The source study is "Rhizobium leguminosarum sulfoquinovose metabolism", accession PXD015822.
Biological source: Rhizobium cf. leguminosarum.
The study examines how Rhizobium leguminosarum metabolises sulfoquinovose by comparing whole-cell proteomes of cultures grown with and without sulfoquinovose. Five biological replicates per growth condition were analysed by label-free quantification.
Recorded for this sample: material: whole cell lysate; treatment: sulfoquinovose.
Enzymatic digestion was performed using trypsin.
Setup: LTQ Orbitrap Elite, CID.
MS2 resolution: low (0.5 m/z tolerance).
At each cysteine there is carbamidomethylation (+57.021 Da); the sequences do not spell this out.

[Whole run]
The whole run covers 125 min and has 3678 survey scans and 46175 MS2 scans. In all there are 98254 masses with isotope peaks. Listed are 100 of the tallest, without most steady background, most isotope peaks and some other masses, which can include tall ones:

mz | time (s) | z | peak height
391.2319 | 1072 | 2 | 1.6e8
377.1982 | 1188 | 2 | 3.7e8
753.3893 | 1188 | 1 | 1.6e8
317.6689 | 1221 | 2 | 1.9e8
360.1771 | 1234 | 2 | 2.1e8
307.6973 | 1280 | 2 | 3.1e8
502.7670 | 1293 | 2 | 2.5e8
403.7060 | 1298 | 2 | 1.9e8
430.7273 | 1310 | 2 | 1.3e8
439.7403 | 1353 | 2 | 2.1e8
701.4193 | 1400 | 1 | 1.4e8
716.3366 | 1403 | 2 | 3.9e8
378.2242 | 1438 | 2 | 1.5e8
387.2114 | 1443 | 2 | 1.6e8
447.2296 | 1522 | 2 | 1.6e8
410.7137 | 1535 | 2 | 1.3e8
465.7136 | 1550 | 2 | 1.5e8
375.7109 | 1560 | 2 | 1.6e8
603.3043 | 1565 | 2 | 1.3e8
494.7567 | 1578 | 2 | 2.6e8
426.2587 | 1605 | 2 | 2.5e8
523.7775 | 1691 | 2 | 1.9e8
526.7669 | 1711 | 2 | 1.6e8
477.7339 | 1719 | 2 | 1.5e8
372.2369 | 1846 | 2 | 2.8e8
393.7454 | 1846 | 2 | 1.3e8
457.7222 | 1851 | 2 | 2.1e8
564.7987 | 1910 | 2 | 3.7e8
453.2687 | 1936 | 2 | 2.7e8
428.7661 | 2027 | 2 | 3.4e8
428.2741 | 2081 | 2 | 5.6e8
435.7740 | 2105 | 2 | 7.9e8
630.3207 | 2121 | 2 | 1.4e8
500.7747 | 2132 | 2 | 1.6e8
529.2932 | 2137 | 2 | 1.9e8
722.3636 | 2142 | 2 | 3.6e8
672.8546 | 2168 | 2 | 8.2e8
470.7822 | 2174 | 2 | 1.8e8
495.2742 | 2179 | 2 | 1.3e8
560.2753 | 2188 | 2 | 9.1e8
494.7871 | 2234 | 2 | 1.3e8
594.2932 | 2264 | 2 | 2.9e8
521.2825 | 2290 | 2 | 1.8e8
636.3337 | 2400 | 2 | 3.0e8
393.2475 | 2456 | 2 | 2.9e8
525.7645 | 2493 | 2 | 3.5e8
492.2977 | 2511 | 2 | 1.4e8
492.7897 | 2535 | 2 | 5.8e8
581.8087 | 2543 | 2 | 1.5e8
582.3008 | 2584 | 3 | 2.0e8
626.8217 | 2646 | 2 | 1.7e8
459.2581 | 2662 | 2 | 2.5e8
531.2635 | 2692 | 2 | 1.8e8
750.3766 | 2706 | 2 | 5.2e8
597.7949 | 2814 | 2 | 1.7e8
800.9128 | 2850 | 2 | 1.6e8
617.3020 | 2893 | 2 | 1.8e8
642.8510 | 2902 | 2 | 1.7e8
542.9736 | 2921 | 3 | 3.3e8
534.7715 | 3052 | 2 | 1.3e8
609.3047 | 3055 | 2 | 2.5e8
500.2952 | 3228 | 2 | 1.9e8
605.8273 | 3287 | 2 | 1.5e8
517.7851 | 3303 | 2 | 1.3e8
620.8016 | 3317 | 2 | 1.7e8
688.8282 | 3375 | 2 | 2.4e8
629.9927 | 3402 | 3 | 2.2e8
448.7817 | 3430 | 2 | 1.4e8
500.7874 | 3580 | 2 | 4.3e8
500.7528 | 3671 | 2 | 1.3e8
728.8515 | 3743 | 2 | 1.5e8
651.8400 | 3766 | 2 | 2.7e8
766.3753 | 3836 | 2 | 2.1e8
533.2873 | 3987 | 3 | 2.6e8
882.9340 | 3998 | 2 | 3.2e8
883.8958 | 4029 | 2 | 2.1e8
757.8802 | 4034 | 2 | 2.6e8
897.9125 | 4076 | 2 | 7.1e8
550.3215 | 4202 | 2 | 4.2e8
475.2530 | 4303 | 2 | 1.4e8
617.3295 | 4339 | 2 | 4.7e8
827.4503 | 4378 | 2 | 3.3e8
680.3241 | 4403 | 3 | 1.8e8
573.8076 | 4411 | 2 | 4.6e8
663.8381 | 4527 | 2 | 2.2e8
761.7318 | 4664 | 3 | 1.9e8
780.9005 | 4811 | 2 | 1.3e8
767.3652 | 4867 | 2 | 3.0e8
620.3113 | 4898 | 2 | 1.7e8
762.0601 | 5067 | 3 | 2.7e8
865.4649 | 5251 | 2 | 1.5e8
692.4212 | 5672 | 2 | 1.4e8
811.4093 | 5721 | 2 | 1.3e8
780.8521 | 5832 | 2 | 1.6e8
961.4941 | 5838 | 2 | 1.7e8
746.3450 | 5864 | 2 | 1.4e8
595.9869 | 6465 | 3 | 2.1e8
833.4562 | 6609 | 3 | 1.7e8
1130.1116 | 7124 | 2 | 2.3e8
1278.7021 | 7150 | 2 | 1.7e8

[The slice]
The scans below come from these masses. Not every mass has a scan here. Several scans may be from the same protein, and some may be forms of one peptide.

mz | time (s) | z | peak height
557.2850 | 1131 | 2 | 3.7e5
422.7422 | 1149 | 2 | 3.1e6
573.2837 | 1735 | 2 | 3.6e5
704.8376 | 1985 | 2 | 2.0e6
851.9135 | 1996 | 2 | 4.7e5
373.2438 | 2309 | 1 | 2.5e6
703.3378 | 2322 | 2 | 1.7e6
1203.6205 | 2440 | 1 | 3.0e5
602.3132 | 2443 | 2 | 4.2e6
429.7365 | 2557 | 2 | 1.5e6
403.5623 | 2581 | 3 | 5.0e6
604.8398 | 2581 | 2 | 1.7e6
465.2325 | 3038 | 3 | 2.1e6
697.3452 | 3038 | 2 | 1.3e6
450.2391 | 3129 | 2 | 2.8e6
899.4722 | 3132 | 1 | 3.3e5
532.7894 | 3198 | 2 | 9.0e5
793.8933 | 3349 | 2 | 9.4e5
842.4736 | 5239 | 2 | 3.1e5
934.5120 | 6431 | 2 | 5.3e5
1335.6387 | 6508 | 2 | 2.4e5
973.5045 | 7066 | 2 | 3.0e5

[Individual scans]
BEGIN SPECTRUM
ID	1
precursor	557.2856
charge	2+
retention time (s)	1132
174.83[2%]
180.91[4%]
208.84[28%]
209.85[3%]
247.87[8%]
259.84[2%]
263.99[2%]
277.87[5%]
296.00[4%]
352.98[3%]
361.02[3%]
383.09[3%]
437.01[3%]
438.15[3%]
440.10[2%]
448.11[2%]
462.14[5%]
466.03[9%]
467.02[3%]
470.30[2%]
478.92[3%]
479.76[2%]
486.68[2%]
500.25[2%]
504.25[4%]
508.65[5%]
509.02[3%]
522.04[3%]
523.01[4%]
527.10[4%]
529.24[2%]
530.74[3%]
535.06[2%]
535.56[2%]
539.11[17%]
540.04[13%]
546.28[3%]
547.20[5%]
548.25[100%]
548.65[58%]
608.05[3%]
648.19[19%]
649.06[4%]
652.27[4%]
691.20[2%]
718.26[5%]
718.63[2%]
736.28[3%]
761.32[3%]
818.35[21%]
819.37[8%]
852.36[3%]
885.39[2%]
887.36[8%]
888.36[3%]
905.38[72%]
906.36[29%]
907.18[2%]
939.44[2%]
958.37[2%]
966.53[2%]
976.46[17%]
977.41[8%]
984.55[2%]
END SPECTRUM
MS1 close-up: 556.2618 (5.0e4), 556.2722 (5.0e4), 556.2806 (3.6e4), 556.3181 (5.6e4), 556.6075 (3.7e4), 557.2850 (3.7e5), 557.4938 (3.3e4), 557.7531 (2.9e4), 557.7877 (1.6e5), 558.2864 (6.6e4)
Candidate peptides:
* HASGIGETSVR	0.99
Source protein: Epimerase (BA011_37585, A0A1B1CNI5, Rhizobium leguminosarum)
Interpreted peaks: 180.91 a2 | 208.84 b2 | 277.87 b3-H2O | 296.00 b3 | 352.98 b4 | 361.02 y3 | 448.11 b5-H2O | 462.14 y4 | 466.03 b5 | 467.02 b5 13C | 523.01 b6 | 548.25 precursor-H2O^2 | 648.19 y6 | 649.06 y6 13C | 652.27 b7 | 761.32 y7 | 818.35 y8 | 819.37 y8 13C | 887.36 y9-H2O | 905.38 y9 | 906.36 y9 13C | 939.44 b10 | 958.37 y10-H2O | 976.46 y10 | 977.41 y10 13C

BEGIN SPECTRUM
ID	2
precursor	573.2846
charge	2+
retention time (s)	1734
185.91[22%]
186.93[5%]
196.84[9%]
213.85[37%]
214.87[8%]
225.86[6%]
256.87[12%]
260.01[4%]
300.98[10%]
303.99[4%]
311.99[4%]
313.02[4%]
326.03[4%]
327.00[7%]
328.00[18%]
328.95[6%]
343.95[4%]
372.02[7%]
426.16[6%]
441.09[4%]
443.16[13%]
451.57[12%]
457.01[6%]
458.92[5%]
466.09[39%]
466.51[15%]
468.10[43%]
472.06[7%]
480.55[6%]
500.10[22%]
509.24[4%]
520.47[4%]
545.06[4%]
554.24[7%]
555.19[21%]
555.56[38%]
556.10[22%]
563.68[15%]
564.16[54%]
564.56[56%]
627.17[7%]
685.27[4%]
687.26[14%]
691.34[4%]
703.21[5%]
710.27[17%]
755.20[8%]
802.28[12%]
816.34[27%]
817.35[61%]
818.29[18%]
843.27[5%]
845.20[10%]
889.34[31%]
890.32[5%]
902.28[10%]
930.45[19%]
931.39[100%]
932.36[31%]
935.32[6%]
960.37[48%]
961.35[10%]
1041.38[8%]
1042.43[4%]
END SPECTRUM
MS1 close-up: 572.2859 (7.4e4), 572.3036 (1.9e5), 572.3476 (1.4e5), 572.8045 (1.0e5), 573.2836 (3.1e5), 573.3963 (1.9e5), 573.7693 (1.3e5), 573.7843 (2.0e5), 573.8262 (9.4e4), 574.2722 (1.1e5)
Candidate peptides:
* NGRDLM(ox)VEPV	0.60
Source protein: NfeD-like C-terminal domain-containing protein (EV131_108170, A0AAX2QHW8, Rhizobium laguerreae), if the peptide is right
Interpreted peaks: 326.03 y3-H2O | 328.00 b3 | 343.95 y3 | 443.16 y4 or b4 | 466.09 b8^2 | 556.10 b5 | 564.56 precursor-H2O^2 | 802.28 b7 | 818.29 y7 | 931.39 b8 | 932.36 b8 13C

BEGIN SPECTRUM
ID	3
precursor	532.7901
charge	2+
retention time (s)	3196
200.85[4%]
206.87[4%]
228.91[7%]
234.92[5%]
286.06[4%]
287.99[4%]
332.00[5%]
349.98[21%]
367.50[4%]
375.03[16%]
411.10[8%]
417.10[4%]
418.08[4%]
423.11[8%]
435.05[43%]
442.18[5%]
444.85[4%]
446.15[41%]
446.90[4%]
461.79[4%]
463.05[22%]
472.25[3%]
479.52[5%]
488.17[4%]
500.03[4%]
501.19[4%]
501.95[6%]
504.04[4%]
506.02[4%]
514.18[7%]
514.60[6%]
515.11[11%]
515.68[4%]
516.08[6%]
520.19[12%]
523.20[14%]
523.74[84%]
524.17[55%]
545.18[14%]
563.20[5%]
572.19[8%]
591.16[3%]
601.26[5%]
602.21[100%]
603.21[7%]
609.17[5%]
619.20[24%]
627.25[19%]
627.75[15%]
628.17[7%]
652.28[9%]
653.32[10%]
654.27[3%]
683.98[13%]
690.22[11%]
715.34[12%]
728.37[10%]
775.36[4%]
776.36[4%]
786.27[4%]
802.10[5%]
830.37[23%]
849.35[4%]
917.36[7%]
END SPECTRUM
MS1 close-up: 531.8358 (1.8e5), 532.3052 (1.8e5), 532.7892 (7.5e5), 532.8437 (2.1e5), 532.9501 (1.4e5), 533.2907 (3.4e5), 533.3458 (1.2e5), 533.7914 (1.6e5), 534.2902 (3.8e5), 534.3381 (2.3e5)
Candidate peptides:
* FSDIGVASLR	0.99
Source protein: Oligosaccharide flippase family protein (HLI17_05865, A0A7Y2W458, Rhizobium laguerreae)
Interpreted peaks: 234.92 b2 | 287.99 y2 | 332.00 b3-H2O | 349.98 b3 | 375.03 y3 | 435.05 a4 | 446.15 y4 | 463.05 b4 | 520.19 b5 | 523.74 precursor-H2O^2 | 545.18 y5 | 591.16 a6 | 601.26 b6-H2O | 602.21 y6 | 603.21 y6 13C | 619.20 b6 | 690.22 b7 | 715.34 y7 | 830.37 y8 | 917.36 y9

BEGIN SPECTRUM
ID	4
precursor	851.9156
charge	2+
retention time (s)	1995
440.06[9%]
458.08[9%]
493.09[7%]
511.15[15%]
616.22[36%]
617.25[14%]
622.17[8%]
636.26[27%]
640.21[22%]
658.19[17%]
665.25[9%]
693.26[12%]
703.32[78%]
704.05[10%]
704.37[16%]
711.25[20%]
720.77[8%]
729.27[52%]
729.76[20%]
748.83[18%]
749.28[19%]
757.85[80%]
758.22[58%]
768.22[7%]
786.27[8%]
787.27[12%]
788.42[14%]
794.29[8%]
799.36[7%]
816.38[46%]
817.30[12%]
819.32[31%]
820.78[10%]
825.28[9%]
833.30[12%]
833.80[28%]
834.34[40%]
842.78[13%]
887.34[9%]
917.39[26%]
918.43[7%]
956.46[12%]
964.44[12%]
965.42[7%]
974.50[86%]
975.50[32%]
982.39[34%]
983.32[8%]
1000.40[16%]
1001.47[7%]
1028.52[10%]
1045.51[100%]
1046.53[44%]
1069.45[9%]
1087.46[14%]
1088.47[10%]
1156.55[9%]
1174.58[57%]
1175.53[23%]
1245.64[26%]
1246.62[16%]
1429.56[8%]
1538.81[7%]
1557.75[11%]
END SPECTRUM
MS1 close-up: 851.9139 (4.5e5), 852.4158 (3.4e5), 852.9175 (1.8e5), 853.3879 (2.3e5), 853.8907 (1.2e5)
Candidate peptides:
* TSGPDAEAGTLSGGNLQK	0.90
* TPGSDAEAGTLSGGNLQK	0.05
More than one sequence is compatible with the scan.
Source protein: Simple sugar transport system ATP-binding protein (GGE66_003830, A0A7W9ZU30, Rhizobium leguminosarum)
Interpreted peaks (first sequence): 440.06 b5-H2O | 458.08 b5 | 511.15 b6-H2O | 616.22 y6 | 617.25 y6 13C | 640.21 b7-H2O | 658.19 b7 | 703.32 y7 | 711.25 b8-H2O | 729.27 b8 | 748.83 y16-H2O^2 | 757.85 y16^2 | 768.22 b9-H2O | 786.27 b9 | 799.36 y8-NH3 | 816.38 y8 | 817.30 y8 13C | 842.78 precursor-H2O^2 | 887.34 b10 | 917.39 y9 | 918.43 y9 13C | 956.46 y10-H2O | 974.50 y10 | 975.50 y10 13C | 982.39 b11-H2O | 983.32 b11-H2O 13C | 1000.40 b11 | 1001.47 b11 13C | 1028.52 y11-NH3 | 1045.51 y11 | 1046.53 y11 13C | 1069.45 b12-H2O | 1087.46 b12 | 1088.47 b12 13C | 1156.55 y12-H2O | 1174.58 y12 | 1175.53 y12 13C | 1245.64 y13 | 1246.62 y13 13C | 1538.81 b17-H2O

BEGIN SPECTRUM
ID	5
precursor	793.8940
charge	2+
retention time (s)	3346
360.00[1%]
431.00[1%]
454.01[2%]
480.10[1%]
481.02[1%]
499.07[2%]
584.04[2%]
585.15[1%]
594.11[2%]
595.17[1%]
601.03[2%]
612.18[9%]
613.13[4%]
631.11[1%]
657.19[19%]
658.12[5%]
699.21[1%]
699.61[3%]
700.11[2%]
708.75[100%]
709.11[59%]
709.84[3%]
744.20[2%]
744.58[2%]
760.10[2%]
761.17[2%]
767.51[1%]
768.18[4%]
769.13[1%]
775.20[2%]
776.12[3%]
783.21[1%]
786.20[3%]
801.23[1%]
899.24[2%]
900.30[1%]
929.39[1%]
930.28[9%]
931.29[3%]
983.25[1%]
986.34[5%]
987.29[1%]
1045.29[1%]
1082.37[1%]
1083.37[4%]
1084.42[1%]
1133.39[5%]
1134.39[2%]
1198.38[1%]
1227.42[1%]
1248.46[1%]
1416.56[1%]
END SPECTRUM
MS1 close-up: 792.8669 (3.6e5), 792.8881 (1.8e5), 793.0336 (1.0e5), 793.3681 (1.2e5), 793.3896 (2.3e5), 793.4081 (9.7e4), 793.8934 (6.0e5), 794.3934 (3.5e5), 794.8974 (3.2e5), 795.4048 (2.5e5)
Candidate peptides:
* VAPGEFSLEPAEGAGR	0.99
Source protein: Oligosaccharide flippase family protein (HLI17_05865, A0A7Y2W458, Rhizobium laguerreae)
Interpreted peaks: 360.00 y4 | 601.03 b6 | 657.19 y7 | 658.12 y7 13C | 699.61 y14-H2O^2 | 708.75 y14^2 | 744.20 y15^2 | 768.18 y8-H2O | 786.20 y8 | 801.23 b8 | 899.24 y9 | 900.30 y9 13C | 930.28 b9 | 931.29 b9 13C | 986.34 y10 | 987.29 y10 13C | 1133.39 y11 | 1134.39 y11 13C | 1227.42 b12

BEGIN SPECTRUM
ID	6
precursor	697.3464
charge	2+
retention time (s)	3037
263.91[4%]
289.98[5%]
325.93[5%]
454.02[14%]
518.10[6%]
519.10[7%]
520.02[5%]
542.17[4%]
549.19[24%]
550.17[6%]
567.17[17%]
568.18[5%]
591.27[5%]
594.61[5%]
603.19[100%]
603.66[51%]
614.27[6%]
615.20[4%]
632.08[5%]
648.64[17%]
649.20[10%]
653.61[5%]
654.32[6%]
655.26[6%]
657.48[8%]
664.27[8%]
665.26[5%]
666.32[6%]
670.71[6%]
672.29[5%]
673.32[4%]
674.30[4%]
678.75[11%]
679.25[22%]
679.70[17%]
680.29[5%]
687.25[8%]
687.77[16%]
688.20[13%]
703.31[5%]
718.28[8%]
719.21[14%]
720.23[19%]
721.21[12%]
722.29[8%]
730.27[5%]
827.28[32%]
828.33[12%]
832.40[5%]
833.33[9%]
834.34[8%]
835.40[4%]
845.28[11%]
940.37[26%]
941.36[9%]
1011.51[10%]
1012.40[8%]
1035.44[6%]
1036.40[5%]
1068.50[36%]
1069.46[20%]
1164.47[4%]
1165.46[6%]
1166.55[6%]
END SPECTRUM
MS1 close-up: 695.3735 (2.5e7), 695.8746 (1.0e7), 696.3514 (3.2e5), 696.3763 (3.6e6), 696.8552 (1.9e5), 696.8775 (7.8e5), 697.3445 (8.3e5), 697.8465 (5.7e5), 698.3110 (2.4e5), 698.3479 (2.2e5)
Candidate peptides:
* STHGAIYDFINR	0.99
Source protein: Epimerase (BA011_37585, A0A1B1CNI5, Rhizobium leguminosarum)
Interpreted peaks: 325.93 b3 | 454.02 b5 | 549.19 y4 | 550.17 y4 13C | 567.17 b6 | 568.18 b6 13C | 603.19 y10^2 | 664.27 y5 | 688.20 precursor-H2O^2 | 730.27 b7 | 827.28 y6 | 828.33 y6 13C | 845.28 b8 | 940.37 y7 | 941.36 y7 13C | 1011.51 y8 | 1012.40 y8 13C | 1068.50 y9 | 1069.46 y9 13C

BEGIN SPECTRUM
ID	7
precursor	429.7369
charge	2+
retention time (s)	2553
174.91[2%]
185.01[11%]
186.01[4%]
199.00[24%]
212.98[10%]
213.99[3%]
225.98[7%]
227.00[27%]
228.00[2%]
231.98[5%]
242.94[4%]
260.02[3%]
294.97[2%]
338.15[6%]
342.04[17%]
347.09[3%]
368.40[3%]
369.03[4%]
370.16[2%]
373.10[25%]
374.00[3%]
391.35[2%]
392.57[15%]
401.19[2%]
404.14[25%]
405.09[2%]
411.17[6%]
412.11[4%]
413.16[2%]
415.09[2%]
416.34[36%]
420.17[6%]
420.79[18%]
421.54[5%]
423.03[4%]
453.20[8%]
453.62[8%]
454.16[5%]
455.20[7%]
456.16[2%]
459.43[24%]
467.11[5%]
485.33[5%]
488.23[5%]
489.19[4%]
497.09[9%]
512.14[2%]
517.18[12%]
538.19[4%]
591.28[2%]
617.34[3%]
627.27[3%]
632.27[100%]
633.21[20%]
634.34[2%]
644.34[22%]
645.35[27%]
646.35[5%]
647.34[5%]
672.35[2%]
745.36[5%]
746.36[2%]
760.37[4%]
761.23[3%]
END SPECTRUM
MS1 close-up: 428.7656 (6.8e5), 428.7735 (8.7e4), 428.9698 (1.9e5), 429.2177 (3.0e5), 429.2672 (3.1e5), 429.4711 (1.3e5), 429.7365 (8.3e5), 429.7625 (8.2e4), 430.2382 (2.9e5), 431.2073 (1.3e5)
Candidate peptides:
* LLDLGDGR	0.99
Source protein: Uncharacterized protein (GGE66_001199, A0A7W9ZP43, Rhizobium leguminosarum)
Interpreted peaks: 199.00 a2 | 227.00 b2 | 231.98 y2 | 342.04 b3 | 347.09 y3 | 373.10 y7^2 | 404.14 y4 | 405.09 y4 13C | 420.79 precursor-H2O^2 | 455.20 b4 | 456.16 b4 13C | 512.14 b5 | 517.18 y5 | 627.27 b6 | 632.27 y6 | 633.21 y6 13C | 745.36 y7 | 746.36 y7 13C

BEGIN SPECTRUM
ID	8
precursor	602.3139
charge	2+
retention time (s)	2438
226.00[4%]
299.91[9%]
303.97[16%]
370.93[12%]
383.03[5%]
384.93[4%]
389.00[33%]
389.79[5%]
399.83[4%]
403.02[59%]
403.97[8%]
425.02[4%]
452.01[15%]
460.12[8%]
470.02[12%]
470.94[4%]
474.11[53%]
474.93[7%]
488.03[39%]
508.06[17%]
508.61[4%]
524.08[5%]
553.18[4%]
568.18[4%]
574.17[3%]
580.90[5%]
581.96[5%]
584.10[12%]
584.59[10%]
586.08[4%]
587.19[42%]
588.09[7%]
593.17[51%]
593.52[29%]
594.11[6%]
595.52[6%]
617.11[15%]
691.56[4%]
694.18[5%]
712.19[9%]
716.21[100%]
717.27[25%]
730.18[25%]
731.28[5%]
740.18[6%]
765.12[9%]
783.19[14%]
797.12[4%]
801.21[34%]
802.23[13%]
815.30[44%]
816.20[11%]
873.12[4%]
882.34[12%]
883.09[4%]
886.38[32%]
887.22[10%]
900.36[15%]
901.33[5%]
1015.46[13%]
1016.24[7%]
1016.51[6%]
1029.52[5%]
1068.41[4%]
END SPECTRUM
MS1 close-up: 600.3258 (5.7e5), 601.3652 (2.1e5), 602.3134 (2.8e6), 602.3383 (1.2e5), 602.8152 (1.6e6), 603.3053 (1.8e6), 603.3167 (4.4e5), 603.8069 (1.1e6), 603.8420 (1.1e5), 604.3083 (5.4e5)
Candidate peptides:
* STEAVELAVER	0.99
Source protein: Epimerase (BA011_37585, A0A1B1CNI5, Rhizobium leguminosarum)
Interpreted peaks: 299.91 b3-H2O | 303.97 y2 | 370.93 b4-H2O | 389.00 b4 | 403.02 y3 | 403.97 y3 13C | 460.12 a5 | 470.02 b5-H2O | 470.94 b5-H2O 13C | 474.11 y4 | 474.93 y4 13C | 488.03 b5 | 508.06 y9^2 | 587.19 y5 | 588.09 y5 13C | 593.17 precursor-H2O^2 | 617.11 b6 | 712.19 b7-H2O | 716.21 y6 | 717.27 y6 13C | 730.18 b7 | 731.28 b7 13C | 783.19 b8-H2O | 801.21 b8 | 802.23 b8 13C | 815.30 y7 | 816.20 y7 13C | 882.34 b9-H2O | 886.38 y8 | 887.22 y8 13C | 900.36 b9 | 901.33 b9 13C | 1015.46 y9

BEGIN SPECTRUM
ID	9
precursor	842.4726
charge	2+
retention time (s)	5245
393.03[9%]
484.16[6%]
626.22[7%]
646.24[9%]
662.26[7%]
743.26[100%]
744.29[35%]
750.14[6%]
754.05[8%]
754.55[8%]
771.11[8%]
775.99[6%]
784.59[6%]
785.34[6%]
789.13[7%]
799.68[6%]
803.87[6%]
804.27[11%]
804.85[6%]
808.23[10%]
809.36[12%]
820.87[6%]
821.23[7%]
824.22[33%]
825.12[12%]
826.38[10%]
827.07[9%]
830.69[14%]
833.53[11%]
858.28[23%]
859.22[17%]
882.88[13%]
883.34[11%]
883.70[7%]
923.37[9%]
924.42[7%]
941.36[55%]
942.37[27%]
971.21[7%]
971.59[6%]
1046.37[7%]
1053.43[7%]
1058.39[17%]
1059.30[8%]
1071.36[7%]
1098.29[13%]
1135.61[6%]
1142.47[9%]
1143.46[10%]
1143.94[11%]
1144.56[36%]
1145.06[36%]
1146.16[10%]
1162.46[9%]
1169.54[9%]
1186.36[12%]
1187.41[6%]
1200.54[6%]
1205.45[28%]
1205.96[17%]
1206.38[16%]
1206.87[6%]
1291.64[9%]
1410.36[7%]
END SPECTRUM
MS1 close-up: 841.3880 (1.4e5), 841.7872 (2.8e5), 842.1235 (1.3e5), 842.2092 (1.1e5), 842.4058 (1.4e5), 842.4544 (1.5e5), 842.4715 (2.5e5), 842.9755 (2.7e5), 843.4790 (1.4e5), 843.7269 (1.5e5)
Candidate peptides:
* VLATLQSLDPPGVFAR	0.99
Source protein: RNA polymerase sigma-54 factor (rpoN, A0A6P0AXY5, Rhizobium leguminosarum)
Interpreted peaks: 393.03 y3 | 626.22 b6 | 646.24 y6 | 743.26 y7 | 744.29 y7 13C | 809.36 b8-NH3 | 826.38 b8 | 833.53 precursor-H2O^2 | 858.28 y8 | 923.37 b9-H2O | 941.36 b9 | 942.37 b9 13C | 1058.39 y10 | 1059.30 y10 13C | 1135.61 b11 | 1169.54 y11-NH3 | 1186.36 y11 | 1187.41 y11 13C | 1291.64 b13

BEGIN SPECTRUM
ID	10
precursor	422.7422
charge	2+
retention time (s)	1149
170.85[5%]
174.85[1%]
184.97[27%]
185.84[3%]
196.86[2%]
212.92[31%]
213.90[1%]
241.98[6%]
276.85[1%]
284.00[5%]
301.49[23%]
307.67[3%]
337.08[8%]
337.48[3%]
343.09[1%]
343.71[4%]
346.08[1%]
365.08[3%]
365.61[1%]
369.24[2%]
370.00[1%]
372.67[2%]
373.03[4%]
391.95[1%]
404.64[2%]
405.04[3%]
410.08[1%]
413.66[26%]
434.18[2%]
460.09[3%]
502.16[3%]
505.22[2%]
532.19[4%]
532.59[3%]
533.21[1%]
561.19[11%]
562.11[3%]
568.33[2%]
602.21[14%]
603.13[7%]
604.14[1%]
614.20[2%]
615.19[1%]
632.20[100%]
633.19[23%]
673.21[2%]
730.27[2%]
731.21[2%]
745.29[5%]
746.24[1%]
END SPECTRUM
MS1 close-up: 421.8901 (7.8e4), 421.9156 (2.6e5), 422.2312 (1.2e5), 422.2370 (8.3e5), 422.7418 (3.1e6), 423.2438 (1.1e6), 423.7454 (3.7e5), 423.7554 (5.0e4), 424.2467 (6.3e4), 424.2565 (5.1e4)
Candidate peptides:
* VLATSPEK	0.85
Source protein: Toxin (A4A59_24430, A0A154IF73, Rhizobium leguminosarum)
Interpreted peaks: 184.97 a2 | 212.92 b2 | 284.00 b3 | 373.03 y3 | 413.66 precursor-H2O^2 | 460.09 y4 | 561.19 y5 | 562.11 y5 13C | 614.20 y6-H2O | 632.20 y6 | 633.19 y6 13C | 745.29 y7 | 746.24 y7 13C

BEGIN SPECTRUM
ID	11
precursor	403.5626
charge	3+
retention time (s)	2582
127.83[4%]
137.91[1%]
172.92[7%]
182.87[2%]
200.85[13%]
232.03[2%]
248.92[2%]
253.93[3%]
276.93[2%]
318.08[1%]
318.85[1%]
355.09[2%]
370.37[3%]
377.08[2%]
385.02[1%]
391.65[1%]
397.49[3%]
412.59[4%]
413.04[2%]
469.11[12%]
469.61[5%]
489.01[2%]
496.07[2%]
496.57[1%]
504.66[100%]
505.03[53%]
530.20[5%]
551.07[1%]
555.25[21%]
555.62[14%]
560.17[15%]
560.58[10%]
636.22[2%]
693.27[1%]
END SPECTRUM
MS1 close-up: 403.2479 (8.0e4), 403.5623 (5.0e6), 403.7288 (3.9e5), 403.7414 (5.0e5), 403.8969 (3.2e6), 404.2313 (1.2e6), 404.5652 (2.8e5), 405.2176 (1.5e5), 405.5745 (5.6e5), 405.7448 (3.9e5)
Candidate peptides:
* VTAIDNLHLGR	0.99
Source protein: Epimerase (BA011_37585, A0A1B1CNI5, Rhizobium leguminosarum)
Interpreted peaks: 200.85 b2 | 412.59 y7^2 | 469.11 y8^2 | 504.66 y9^2 | 555.25 y10^2

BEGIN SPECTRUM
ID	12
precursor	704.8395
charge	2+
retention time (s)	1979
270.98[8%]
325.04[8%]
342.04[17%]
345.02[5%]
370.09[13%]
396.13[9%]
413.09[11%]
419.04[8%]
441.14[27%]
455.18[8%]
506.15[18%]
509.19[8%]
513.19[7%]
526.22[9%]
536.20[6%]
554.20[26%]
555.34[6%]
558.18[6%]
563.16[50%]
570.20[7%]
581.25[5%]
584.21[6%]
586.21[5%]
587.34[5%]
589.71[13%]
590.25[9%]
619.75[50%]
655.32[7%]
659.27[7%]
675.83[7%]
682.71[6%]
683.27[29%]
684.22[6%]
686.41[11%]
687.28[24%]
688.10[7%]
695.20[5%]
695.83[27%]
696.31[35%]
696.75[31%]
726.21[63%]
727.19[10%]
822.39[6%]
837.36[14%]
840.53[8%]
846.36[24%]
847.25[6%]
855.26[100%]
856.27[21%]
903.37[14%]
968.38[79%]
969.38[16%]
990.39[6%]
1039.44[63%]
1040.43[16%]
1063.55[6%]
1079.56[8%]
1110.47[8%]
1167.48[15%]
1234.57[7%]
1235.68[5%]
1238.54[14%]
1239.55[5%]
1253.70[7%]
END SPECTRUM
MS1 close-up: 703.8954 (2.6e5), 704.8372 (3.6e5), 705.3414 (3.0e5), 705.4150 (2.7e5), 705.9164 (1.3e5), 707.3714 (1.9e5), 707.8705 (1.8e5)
Candidate peptides:
* VAAGAAIEYGSEDR	0.99
Source protein: Epimerase (BA011_37585, A0A1B1CNI5, Rhizobium leguminosarum)
Interpreted peaks: 342.04 a5 | 370.09 b5 | 413.09 a6 | 419.04 y3 | 441.14 b6 | 506.15 y4 | 526.22 a7 | 536.20 b7-H2O | 554.20 b7 | 555.34 b7 13C | 563.16 y5 | 584.21 y11^2 | 619.75 y12^2 | 683.27 b8 | 684.22 b8 13C | 695.83 precursor-H2O^2 | 696.75 precursor-NH3^2 | 726.21 y6 | 727.19 y6 13C | 846.36 b9 | 847.25 b9 13C | 855.26 y7 | 856.27 y7 13C | 903.37 b10 | 968.38 y8 | 969.38 y8 13C | 990.39 b11 | 1039.44 y9 | 1040.43 y9 13C | 1110.47 y10 | 1167.48 y11 | 1234.57 b13 | 1235.68 b13 13C | 1238.54 y12 | 1239.55 y12 13C

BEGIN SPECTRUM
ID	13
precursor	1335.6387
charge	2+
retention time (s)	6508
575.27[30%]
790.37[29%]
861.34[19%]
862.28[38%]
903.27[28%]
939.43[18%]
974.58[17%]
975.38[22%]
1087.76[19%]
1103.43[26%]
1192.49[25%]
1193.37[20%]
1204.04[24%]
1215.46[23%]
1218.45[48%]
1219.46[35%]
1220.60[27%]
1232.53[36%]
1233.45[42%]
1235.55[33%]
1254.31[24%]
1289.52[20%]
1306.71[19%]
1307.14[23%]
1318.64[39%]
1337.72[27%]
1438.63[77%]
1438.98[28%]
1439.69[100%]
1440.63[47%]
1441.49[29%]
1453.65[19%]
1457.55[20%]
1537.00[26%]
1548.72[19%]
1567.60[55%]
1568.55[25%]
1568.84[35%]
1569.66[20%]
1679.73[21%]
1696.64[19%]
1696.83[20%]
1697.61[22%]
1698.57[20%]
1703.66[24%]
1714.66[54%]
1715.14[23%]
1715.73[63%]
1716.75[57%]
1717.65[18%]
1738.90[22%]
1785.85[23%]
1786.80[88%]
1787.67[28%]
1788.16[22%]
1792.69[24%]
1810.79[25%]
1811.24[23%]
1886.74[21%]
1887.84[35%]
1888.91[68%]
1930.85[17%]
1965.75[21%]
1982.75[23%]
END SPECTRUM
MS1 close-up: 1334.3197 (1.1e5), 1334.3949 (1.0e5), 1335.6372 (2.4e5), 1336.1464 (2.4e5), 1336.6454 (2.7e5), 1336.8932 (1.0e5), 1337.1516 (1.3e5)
Candidate peptides:
* ALGADVEQTAFEGYDELATNPLFAK	0.90
Source protein: Oligosaccharide flippase family protein (HLI17_05865, A0A7Y2W458, Rhizobium laguerreae)
Interpreted peaks: 575.27 y5 | 790.37 y7 | 861.34 y8 | 939.43 b10-NH3 | 974.58 y9 | 1103.43 b11 or y10 | 1215.46 b12-NH3 | 1218.45 y11 | 1219.46 y11 13C | 1232.53 b12 | 1289.52 b13 | 1438.63 y13 | 1567.60 y14 or b15 | 1696.64 b16 | 1714.66 y15 | 1785.85 y16 | 1792.69 b17-NH3 | 1886.74 y17

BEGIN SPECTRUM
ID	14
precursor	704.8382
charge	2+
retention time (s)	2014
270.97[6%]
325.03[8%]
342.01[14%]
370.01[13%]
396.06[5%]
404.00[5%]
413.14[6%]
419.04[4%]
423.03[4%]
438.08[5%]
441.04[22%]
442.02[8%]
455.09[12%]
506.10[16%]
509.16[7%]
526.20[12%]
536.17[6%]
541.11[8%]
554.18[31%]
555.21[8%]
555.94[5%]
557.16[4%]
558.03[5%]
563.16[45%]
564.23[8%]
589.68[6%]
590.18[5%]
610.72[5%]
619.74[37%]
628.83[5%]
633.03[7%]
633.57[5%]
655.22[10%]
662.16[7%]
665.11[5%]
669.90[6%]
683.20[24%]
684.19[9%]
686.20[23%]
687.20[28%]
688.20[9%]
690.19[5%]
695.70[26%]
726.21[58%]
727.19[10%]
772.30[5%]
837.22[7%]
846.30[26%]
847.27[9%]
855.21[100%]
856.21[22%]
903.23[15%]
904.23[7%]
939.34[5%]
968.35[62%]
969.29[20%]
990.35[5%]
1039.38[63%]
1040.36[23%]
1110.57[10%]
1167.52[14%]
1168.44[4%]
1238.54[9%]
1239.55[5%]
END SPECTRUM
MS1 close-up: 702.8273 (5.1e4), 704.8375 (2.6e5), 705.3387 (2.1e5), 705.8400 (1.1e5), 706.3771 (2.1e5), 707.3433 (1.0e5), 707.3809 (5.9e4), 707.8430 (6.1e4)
Same precursor as scan 12. Recurring here: scan 12's y6, y7, y8, y9, y10, y11, y12 and y12^2.
Candidate peptides:
* VAAGAAIEYGSEDR	0.99
Source protein: Epimerase (BA011_37585, A0A1B1CNI5, Rhizobium leguminosarum)
Interpreted peaks: 270.97 a4 | 342.01 a5 | 370.01 b5 | 413.14 a6 | 419.04 y3 | 423.03 b6-H2O | 441.04 b6 | 442.02 b6 13C | 506.10 y4 | 526.20 a7 | 536.17 b7-H2O | 554.18 b7 | 555.21 b7 13C | 563.16 y5 | 564.23 y5 13C | 619.74 y12^2 | 655.22 y13^2 or a8 | 683.20 b8 | 684.19 b8 13C | 695.70 precursor-H2O^2 | 726.21 y6 | 727.19 y6 13C | 837.22 y7-H2O | 846.30 b9 | 847.27 b9 13C | 855.21 y7 | 856.21 y7 13C | 903.23 b10 | 904.23 b10 13C | 968.35 y8 | 969.29 y8 13C | 990.35 b11 | 1039.38 y9 | 1040.36 y9 13C | 1110.57 y10 | 1167.52 y11 | 1168.44 y11 13C | 1238.54 y12 | 1239.55 y12 13C

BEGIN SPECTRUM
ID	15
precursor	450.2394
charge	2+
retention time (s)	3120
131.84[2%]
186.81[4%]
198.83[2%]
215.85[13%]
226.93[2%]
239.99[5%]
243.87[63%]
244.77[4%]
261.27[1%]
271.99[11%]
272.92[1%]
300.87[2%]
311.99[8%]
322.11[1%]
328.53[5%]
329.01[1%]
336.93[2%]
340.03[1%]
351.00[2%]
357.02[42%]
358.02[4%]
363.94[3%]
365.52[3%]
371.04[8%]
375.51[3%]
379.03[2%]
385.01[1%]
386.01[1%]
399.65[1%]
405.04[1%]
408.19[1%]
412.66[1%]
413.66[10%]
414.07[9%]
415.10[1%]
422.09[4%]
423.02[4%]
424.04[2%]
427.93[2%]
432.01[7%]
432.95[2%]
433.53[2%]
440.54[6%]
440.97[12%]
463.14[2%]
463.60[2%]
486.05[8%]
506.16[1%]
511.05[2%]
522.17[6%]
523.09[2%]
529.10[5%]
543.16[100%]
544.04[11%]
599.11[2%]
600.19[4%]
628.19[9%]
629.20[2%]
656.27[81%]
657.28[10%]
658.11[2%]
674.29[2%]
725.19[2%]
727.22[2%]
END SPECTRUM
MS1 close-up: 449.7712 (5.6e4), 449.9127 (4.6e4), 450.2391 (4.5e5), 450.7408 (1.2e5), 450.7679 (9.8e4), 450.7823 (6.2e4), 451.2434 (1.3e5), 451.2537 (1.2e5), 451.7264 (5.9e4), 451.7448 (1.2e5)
Candidate peptides:
* GWLGDVPR	0.99
Source protein: Epimerase (BA011_37585, A0A1B1CNI5, Rhizobium leguminosarum)
Interpreted peaks: 215.85 a2 | 226.93 b2-NH3 | 243.87 b2 | 271.99 y2 | 328.53 y6^2 | 357.02 b3 | 358.02 b3 13C | 371.04 y3 | 414.07 b4 | 415.10 b4 13C | 440.97 precursor-H2O^2 | 486.05 y4 | 529.10 b5 | 543.16 y5 | 544.04 y5 13C | 600.19 a6 | 628.19 b6 | 629.20 b6 13C | 656.27 y6 | 657.28 y6 13C

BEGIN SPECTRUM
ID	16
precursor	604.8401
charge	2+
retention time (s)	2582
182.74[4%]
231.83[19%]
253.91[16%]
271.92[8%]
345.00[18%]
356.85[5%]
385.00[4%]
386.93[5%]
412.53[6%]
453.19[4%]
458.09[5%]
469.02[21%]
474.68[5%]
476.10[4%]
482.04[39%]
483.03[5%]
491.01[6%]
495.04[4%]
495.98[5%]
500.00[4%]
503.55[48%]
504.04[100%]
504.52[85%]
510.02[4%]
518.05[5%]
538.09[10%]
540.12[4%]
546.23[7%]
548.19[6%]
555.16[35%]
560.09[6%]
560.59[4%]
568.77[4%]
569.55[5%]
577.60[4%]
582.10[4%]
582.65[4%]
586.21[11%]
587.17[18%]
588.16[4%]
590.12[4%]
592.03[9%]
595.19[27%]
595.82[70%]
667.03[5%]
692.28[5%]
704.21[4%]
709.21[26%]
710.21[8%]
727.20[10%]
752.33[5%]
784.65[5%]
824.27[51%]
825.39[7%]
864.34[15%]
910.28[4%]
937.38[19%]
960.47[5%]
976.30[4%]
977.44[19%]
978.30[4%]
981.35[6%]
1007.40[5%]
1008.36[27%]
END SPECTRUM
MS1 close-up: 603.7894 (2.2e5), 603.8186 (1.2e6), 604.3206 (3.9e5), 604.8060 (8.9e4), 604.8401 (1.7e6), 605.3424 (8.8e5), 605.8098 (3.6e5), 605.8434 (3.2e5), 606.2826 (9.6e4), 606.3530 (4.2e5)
Same neutral mass as scan 11, at another charge and at about the same time. The peaks in common include scan 11's y7^2, y8^2, y9^2 and y10^2.
Candidate peptides:
* VTAIDNLHLGR	0.99
Source protein: Epimerase (BA011_37585, A0A1B1CNI5, Rhizobium leguminosarum)
Interpreted peaks: 231.83 y2 | 253.91 b3-H2O | 271.92 b3 | 345.00 y3 | 385.00 b4 | 412.53 y7^2 | 469.02 y8^2 | 482.04 y4 | 483.03 y4 13C | 500.00 b5 | 504.52 y9^2 | 555.16 y10^2 | 595.19 y5 | 595.82 precursor-H2O^2 | 692.28 y6-NH3 | 709.21 y6 | 727.20 b7 | 824.27 y7 | 825.39 y7 13C | 864.34 b8 | 937.38 y8 | 977.44 b9 | 978.30 b9 13C | 1008.36 y9

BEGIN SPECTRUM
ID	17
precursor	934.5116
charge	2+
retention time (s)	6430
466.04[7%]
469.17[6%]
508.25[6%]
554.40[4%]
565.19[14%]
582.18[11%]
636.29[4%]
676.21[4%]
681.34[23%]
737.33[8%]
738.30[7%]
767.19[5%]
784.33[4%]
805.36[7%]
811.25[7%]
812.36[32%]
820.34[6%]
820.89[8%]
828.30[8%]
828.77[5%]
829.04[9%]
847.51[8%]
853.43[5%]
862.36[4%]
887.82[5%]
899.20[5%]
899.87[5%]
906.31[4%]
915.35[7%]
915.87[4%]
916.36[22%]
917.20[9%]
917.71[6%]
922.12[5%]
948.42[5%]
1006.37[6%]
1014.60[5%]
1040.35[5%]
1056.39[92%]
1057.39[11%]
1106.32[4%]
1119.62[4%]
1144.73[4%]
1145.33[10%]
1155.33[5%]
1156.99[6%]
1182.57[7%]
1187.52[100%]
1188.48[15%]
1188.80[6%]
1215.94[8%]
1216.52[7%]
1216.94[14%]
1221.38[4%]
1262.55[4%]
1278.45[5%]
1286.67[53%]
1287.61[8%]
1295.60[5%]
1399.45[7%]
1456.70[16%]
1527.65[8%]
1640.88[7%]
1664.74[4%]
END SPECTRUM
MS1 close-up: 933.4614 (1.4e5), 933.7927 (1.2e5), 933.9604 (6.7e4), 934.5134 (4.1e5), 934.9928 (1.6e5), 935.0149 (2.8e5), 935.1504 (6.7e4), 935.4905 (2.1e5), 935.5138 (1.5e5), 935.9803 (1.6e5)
Candidate peptides:
* VQIAGLVMPEEIAAELGK	0.90
Source protein: Oligosaccharide flippase family protein (HLI17_05865, A0A7Y2W458, Rhizobium laguerreae)
Interpreted peaks: 469.17 b5 | 554.40 a6 | 565.19 b6-NH3 | 582.18 b6 | 681.34 b7 | 784.33 a8 | 812.36 b8 | 820.89 y16^2 | 1056.39 y10 | 1057.39 y10 13C | 1187.52 y11 | 1188.48 y11 13C | 1262.55 b12-H2O | 1286.67 y12 | 1287.61 y12 13C | 1456.70 y14 | 1527.65 y15 | 1640.88 y16 | 1664.74 b16

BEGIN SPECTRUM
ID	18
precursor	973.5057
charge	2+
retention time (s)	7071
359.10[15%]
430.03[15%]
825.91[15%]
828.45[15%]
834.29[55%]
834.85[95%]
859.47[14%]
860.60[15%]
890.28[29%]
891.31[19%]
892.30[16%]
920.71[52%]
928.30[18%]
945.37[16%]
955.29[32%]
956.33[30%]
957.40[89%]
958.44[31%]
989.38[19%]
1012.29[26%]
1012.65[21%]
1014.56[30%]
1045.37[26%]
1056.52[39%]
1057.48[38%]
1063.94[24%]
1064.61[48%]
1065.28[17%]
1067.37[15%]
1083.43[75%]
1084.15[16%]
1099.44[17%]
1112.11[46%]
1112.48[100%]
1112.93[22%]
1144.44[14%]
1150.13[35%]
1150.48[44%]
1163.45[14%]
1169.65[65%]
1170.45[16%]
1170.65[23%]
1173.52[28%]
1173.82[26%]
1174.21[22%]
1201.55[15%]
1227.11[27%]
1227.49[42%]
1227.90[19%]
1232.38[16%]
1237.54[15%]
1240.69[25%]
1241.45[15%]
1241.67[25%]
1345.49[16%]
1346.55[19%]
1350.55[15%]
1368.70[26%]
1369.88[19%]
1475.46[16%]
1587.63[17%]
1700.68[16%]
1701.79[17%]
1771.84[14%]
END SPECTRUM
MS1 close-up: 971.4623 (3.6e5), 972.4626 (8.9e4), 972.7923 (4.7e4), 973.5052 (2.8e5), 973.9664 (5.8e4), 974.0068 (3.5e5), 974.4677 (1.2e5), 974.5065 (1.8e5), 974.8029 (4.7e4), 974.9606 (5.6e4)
Candidate peptides:
* YDPAMQALVENLELLAR	0.99
Source protein: RNA polymerase sigma-54 factor (rpoN, A0A6P0AXY5, Rhizobium leguminosarum)
Interpreted peaks: 359.10 y3 | 828.45 y7 | 834.85 y15^2 | 890.28 b8 | 891.31 b8 13C | 957.40 y8 | 958.44 y8 13C | 989.38 b9 | 1056.52 y9 | 1169.65 y10 | 1170.45 y10 13C | 1232.38 b11 | 1240.69 y11 | 1345.49 b12 | 1368.70 y12 | 1369.88 y12 13C | 1587.63 b14 | 1700.68 b15 | 1701.79 b15 13C | 1771.84 b16

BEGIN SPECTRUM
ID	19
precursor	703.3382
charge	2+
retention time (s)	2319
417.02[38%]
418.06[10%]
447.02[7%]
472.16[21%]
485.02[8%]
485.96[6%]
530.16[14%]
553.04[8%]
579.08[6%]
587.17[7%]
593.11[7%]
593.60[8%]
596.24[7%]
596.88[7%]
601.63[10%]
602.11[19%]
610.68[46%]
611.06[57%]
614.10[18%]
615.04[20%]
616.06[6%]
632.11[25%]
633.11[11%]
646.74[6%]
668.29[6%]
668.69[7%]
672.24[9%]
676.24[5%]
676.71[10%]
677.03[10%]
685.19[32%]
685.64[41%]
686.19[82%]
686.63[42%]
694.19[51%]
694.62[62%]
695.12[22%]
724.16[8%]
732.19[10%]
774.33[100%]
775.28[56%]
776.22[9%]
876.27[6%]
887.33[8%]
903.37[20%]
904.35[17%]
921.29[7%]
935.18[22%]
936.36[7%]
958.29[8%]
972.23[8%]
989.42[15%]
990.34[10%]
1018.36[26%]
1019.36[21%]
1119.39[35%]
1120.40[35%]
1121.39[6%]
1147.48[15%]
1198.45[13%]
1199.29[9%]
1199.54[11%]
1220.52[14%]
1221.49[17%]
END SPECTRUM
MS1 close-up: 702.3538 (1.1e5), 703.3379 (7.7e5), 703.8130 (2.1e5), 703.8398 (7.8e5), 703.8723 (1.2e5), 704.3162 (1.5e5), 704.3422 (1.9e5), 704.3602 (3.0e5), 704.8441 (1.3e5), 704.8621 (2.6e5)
Candidate peptides:
* NATTDEPFLNQR	0.99
Source protein: NfeD-like C-terminal domain-containing protein (EV131_108170, A0AAX2QHW8, Rhizobium laguerreae)
Interpreted peaks: 417.02 y3 | 418.06 y3 13C | 485.02 b5-H2O | 530.16 y4 | 611.06 y10^2 | 614.10 b6-H2O | 615.04 b6-NH3 | 616.06 b6-NH3 13C | 632.11 b6 | 633.11 b6 13C | 694.62 precursor-H2O^2 | 774.33 y6 | 775.28 y6 13C | 876.27 b8 | 903.37 y7 | 972.23 b9-NH3 | 989.42 b9 | 990.34 b9 13C | 1018.36 y8 | 1119.39 y9 | 1220.52 y10

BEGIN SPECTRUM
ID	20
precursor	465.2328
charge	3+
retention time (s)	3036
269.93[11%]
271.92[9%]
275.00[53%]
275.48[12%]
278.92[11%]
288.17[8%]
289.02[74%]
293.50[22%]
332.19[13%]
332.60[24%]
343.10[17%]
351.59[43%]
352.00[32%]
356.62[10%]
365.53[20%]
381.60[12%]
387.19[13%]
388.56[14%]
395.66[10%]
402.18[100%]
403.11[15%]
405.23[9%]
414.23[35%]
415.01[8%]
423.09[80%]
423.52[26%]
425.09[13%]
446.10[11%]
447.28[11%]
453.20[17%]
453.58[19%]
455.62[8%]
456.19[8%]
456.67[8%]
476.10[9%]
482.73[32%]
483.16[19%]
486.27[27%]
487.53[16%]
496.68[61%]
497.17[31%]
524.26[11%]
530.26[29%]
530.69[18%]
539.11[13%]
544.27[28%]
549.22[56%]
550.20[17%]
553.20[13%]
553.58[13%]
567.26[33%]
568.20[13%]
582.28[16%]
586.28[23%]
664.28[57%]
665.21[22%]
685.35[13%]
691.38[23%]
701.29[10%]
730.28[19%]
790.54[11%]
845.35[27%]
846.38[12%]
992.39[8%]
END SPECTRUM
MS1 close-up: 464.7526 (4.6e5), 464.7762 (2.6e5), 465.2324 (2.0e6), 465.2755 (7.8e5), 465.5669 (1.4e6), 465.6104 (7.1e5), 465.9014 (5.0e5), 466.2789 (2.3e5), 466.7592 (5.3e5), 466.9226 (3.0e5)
Same neutral mass as scan 6, in a different charge state and at about the same time. The peaks in common include that scan's b6, b7, b8, y4 and y5.
Candidate peptides:
* STHGAIYDFINR	0.90
Source protein: Epimerase (BA011_37585, A0A1B1CNI5, Rhizobium leguminosarum)
Interpreted peaks: 289.02 y2 | 365.53 b7^2 | 402.18 y3 | 403.11 y3 13C | 414.23 y6^2 | 423.09 b8^2 | 496.68 b9^2 | 549.22 y4 | 550.20 y4 13C | 553.20 b10^2 | 567.26 b6 | 568.20 b6 13C | 664.28 y5 | 665.21 y5 13C | 730.28 b7 | 845.35 b8 | 846.38 b8 13C | 992.39 b9

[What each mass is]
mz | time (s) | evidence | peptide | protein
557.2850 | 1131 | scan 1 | HASGIGETSVR | Epimerase (A0A1B1CNI5)
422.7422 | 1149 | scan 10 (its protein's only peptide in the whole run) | VLATSPEK | Toxin (A0A154IF73) (rests on one peptide)
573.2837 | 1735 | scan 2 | NGRDLM(ox)VEPV (uncertain) | NfeD-like C-terminal domain-containing protein (A0AAX2QHW8), if the peptide is right
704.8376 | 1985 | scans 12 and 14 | VAAGAAIEYGSEDR | Epimerase (A0A1B1CNI5)
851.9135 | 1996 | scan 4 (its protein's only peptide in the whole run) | TSGPDAEAGTLSGGNLQK | Simple sugar transport system ATP-binding protein (A0A7W9ZU30) (rests on one peptide)
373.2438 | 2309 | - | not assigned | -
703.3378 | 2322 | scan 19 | NATTDEPFLNQR | NfeD-like C-terminal domain-containing protein (A0AAX2QHW8)
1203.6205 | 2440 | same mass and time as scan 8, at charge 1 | STEAVELAVER | Epimerase (A0A1B1CNI5)
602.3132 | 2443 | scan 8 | STEAVELAVER | Epimerase (A0A1B1CNI5)
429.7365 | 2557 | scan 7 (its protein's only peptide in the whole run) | LLDLGDGR | Uncharacterized protein (A0A7W9ZP43) (rests on one peptide)
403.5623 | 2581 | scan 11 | VTAIDNLHLGR | Epimerase (A0A1B1CNI5)
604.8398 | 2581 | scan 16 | VTAIDNLHLGR | Epimerase (A0A1B1CNI5)
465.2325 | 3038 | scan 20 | STHGAIYDFINR | Epimerase (A0A1B1CNI5)
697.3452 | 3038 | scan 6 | STHGAIYDFINR | Epimerase (A0A1B1CNI5)
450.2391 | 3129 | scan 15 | GWLGDVPR | Epimerase (A0A1B1CNI5)
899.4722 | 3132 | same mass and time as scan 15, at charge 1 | GWLGDVPR | Epimerase (A0A1B1CNI5)
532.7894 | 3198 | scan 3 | FSDIGVASLR | Oligosaccharide flippase family protein (A0A7Y2W458)
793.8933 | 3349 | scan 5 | VAPGEFSLEPAEGAGR | Oligosaccharide flippase family protein (A0A7Y2W458)
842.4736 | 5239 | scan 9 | VLATLQSLDPPGVFAR | rpoN
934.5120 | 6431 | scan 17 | VQIAGLVMPEEIAAELGK | Oligosaccharide flippase family protein (A0A7Y2W458)
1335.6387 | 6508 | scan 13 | ALGADVEQTAFEGYDELATNPLFAK | Oligosaccharide flippase family protein (A0A7Y2W458)
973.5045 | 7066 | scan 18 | YDPAMQALVENLELLAR | rpoN

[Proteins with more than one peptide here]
- Scans 1, 6, 8, 11, 12, 14, 15, 16 and 20: 6 peptides of Epimerase (BA011_37585, A0A1B1CNI5, Rhizobium leguminosarum). These scans cover residues 27-37, 181-192, 237-247, 257-278 and 297-307 of its 313 residues.
- Scans 3, 5, 13 and 17: 4 peptides of Oligosaccharide flippase family protein (HLI17_05865, A0A7Y2W458, Rhizobium laguerreae). These scans cover residues 512-527, 580-589, 695-712 and 746-770 of its 1103 residues.
- Scans 9 and 18: 2 peptides of RNA polymerase sigma-54 factor (rpoN, A0A6P0AXY5, Rhizobium leguminosarum). These scans cover residues 215-230 and 246-262 of its 521 residues.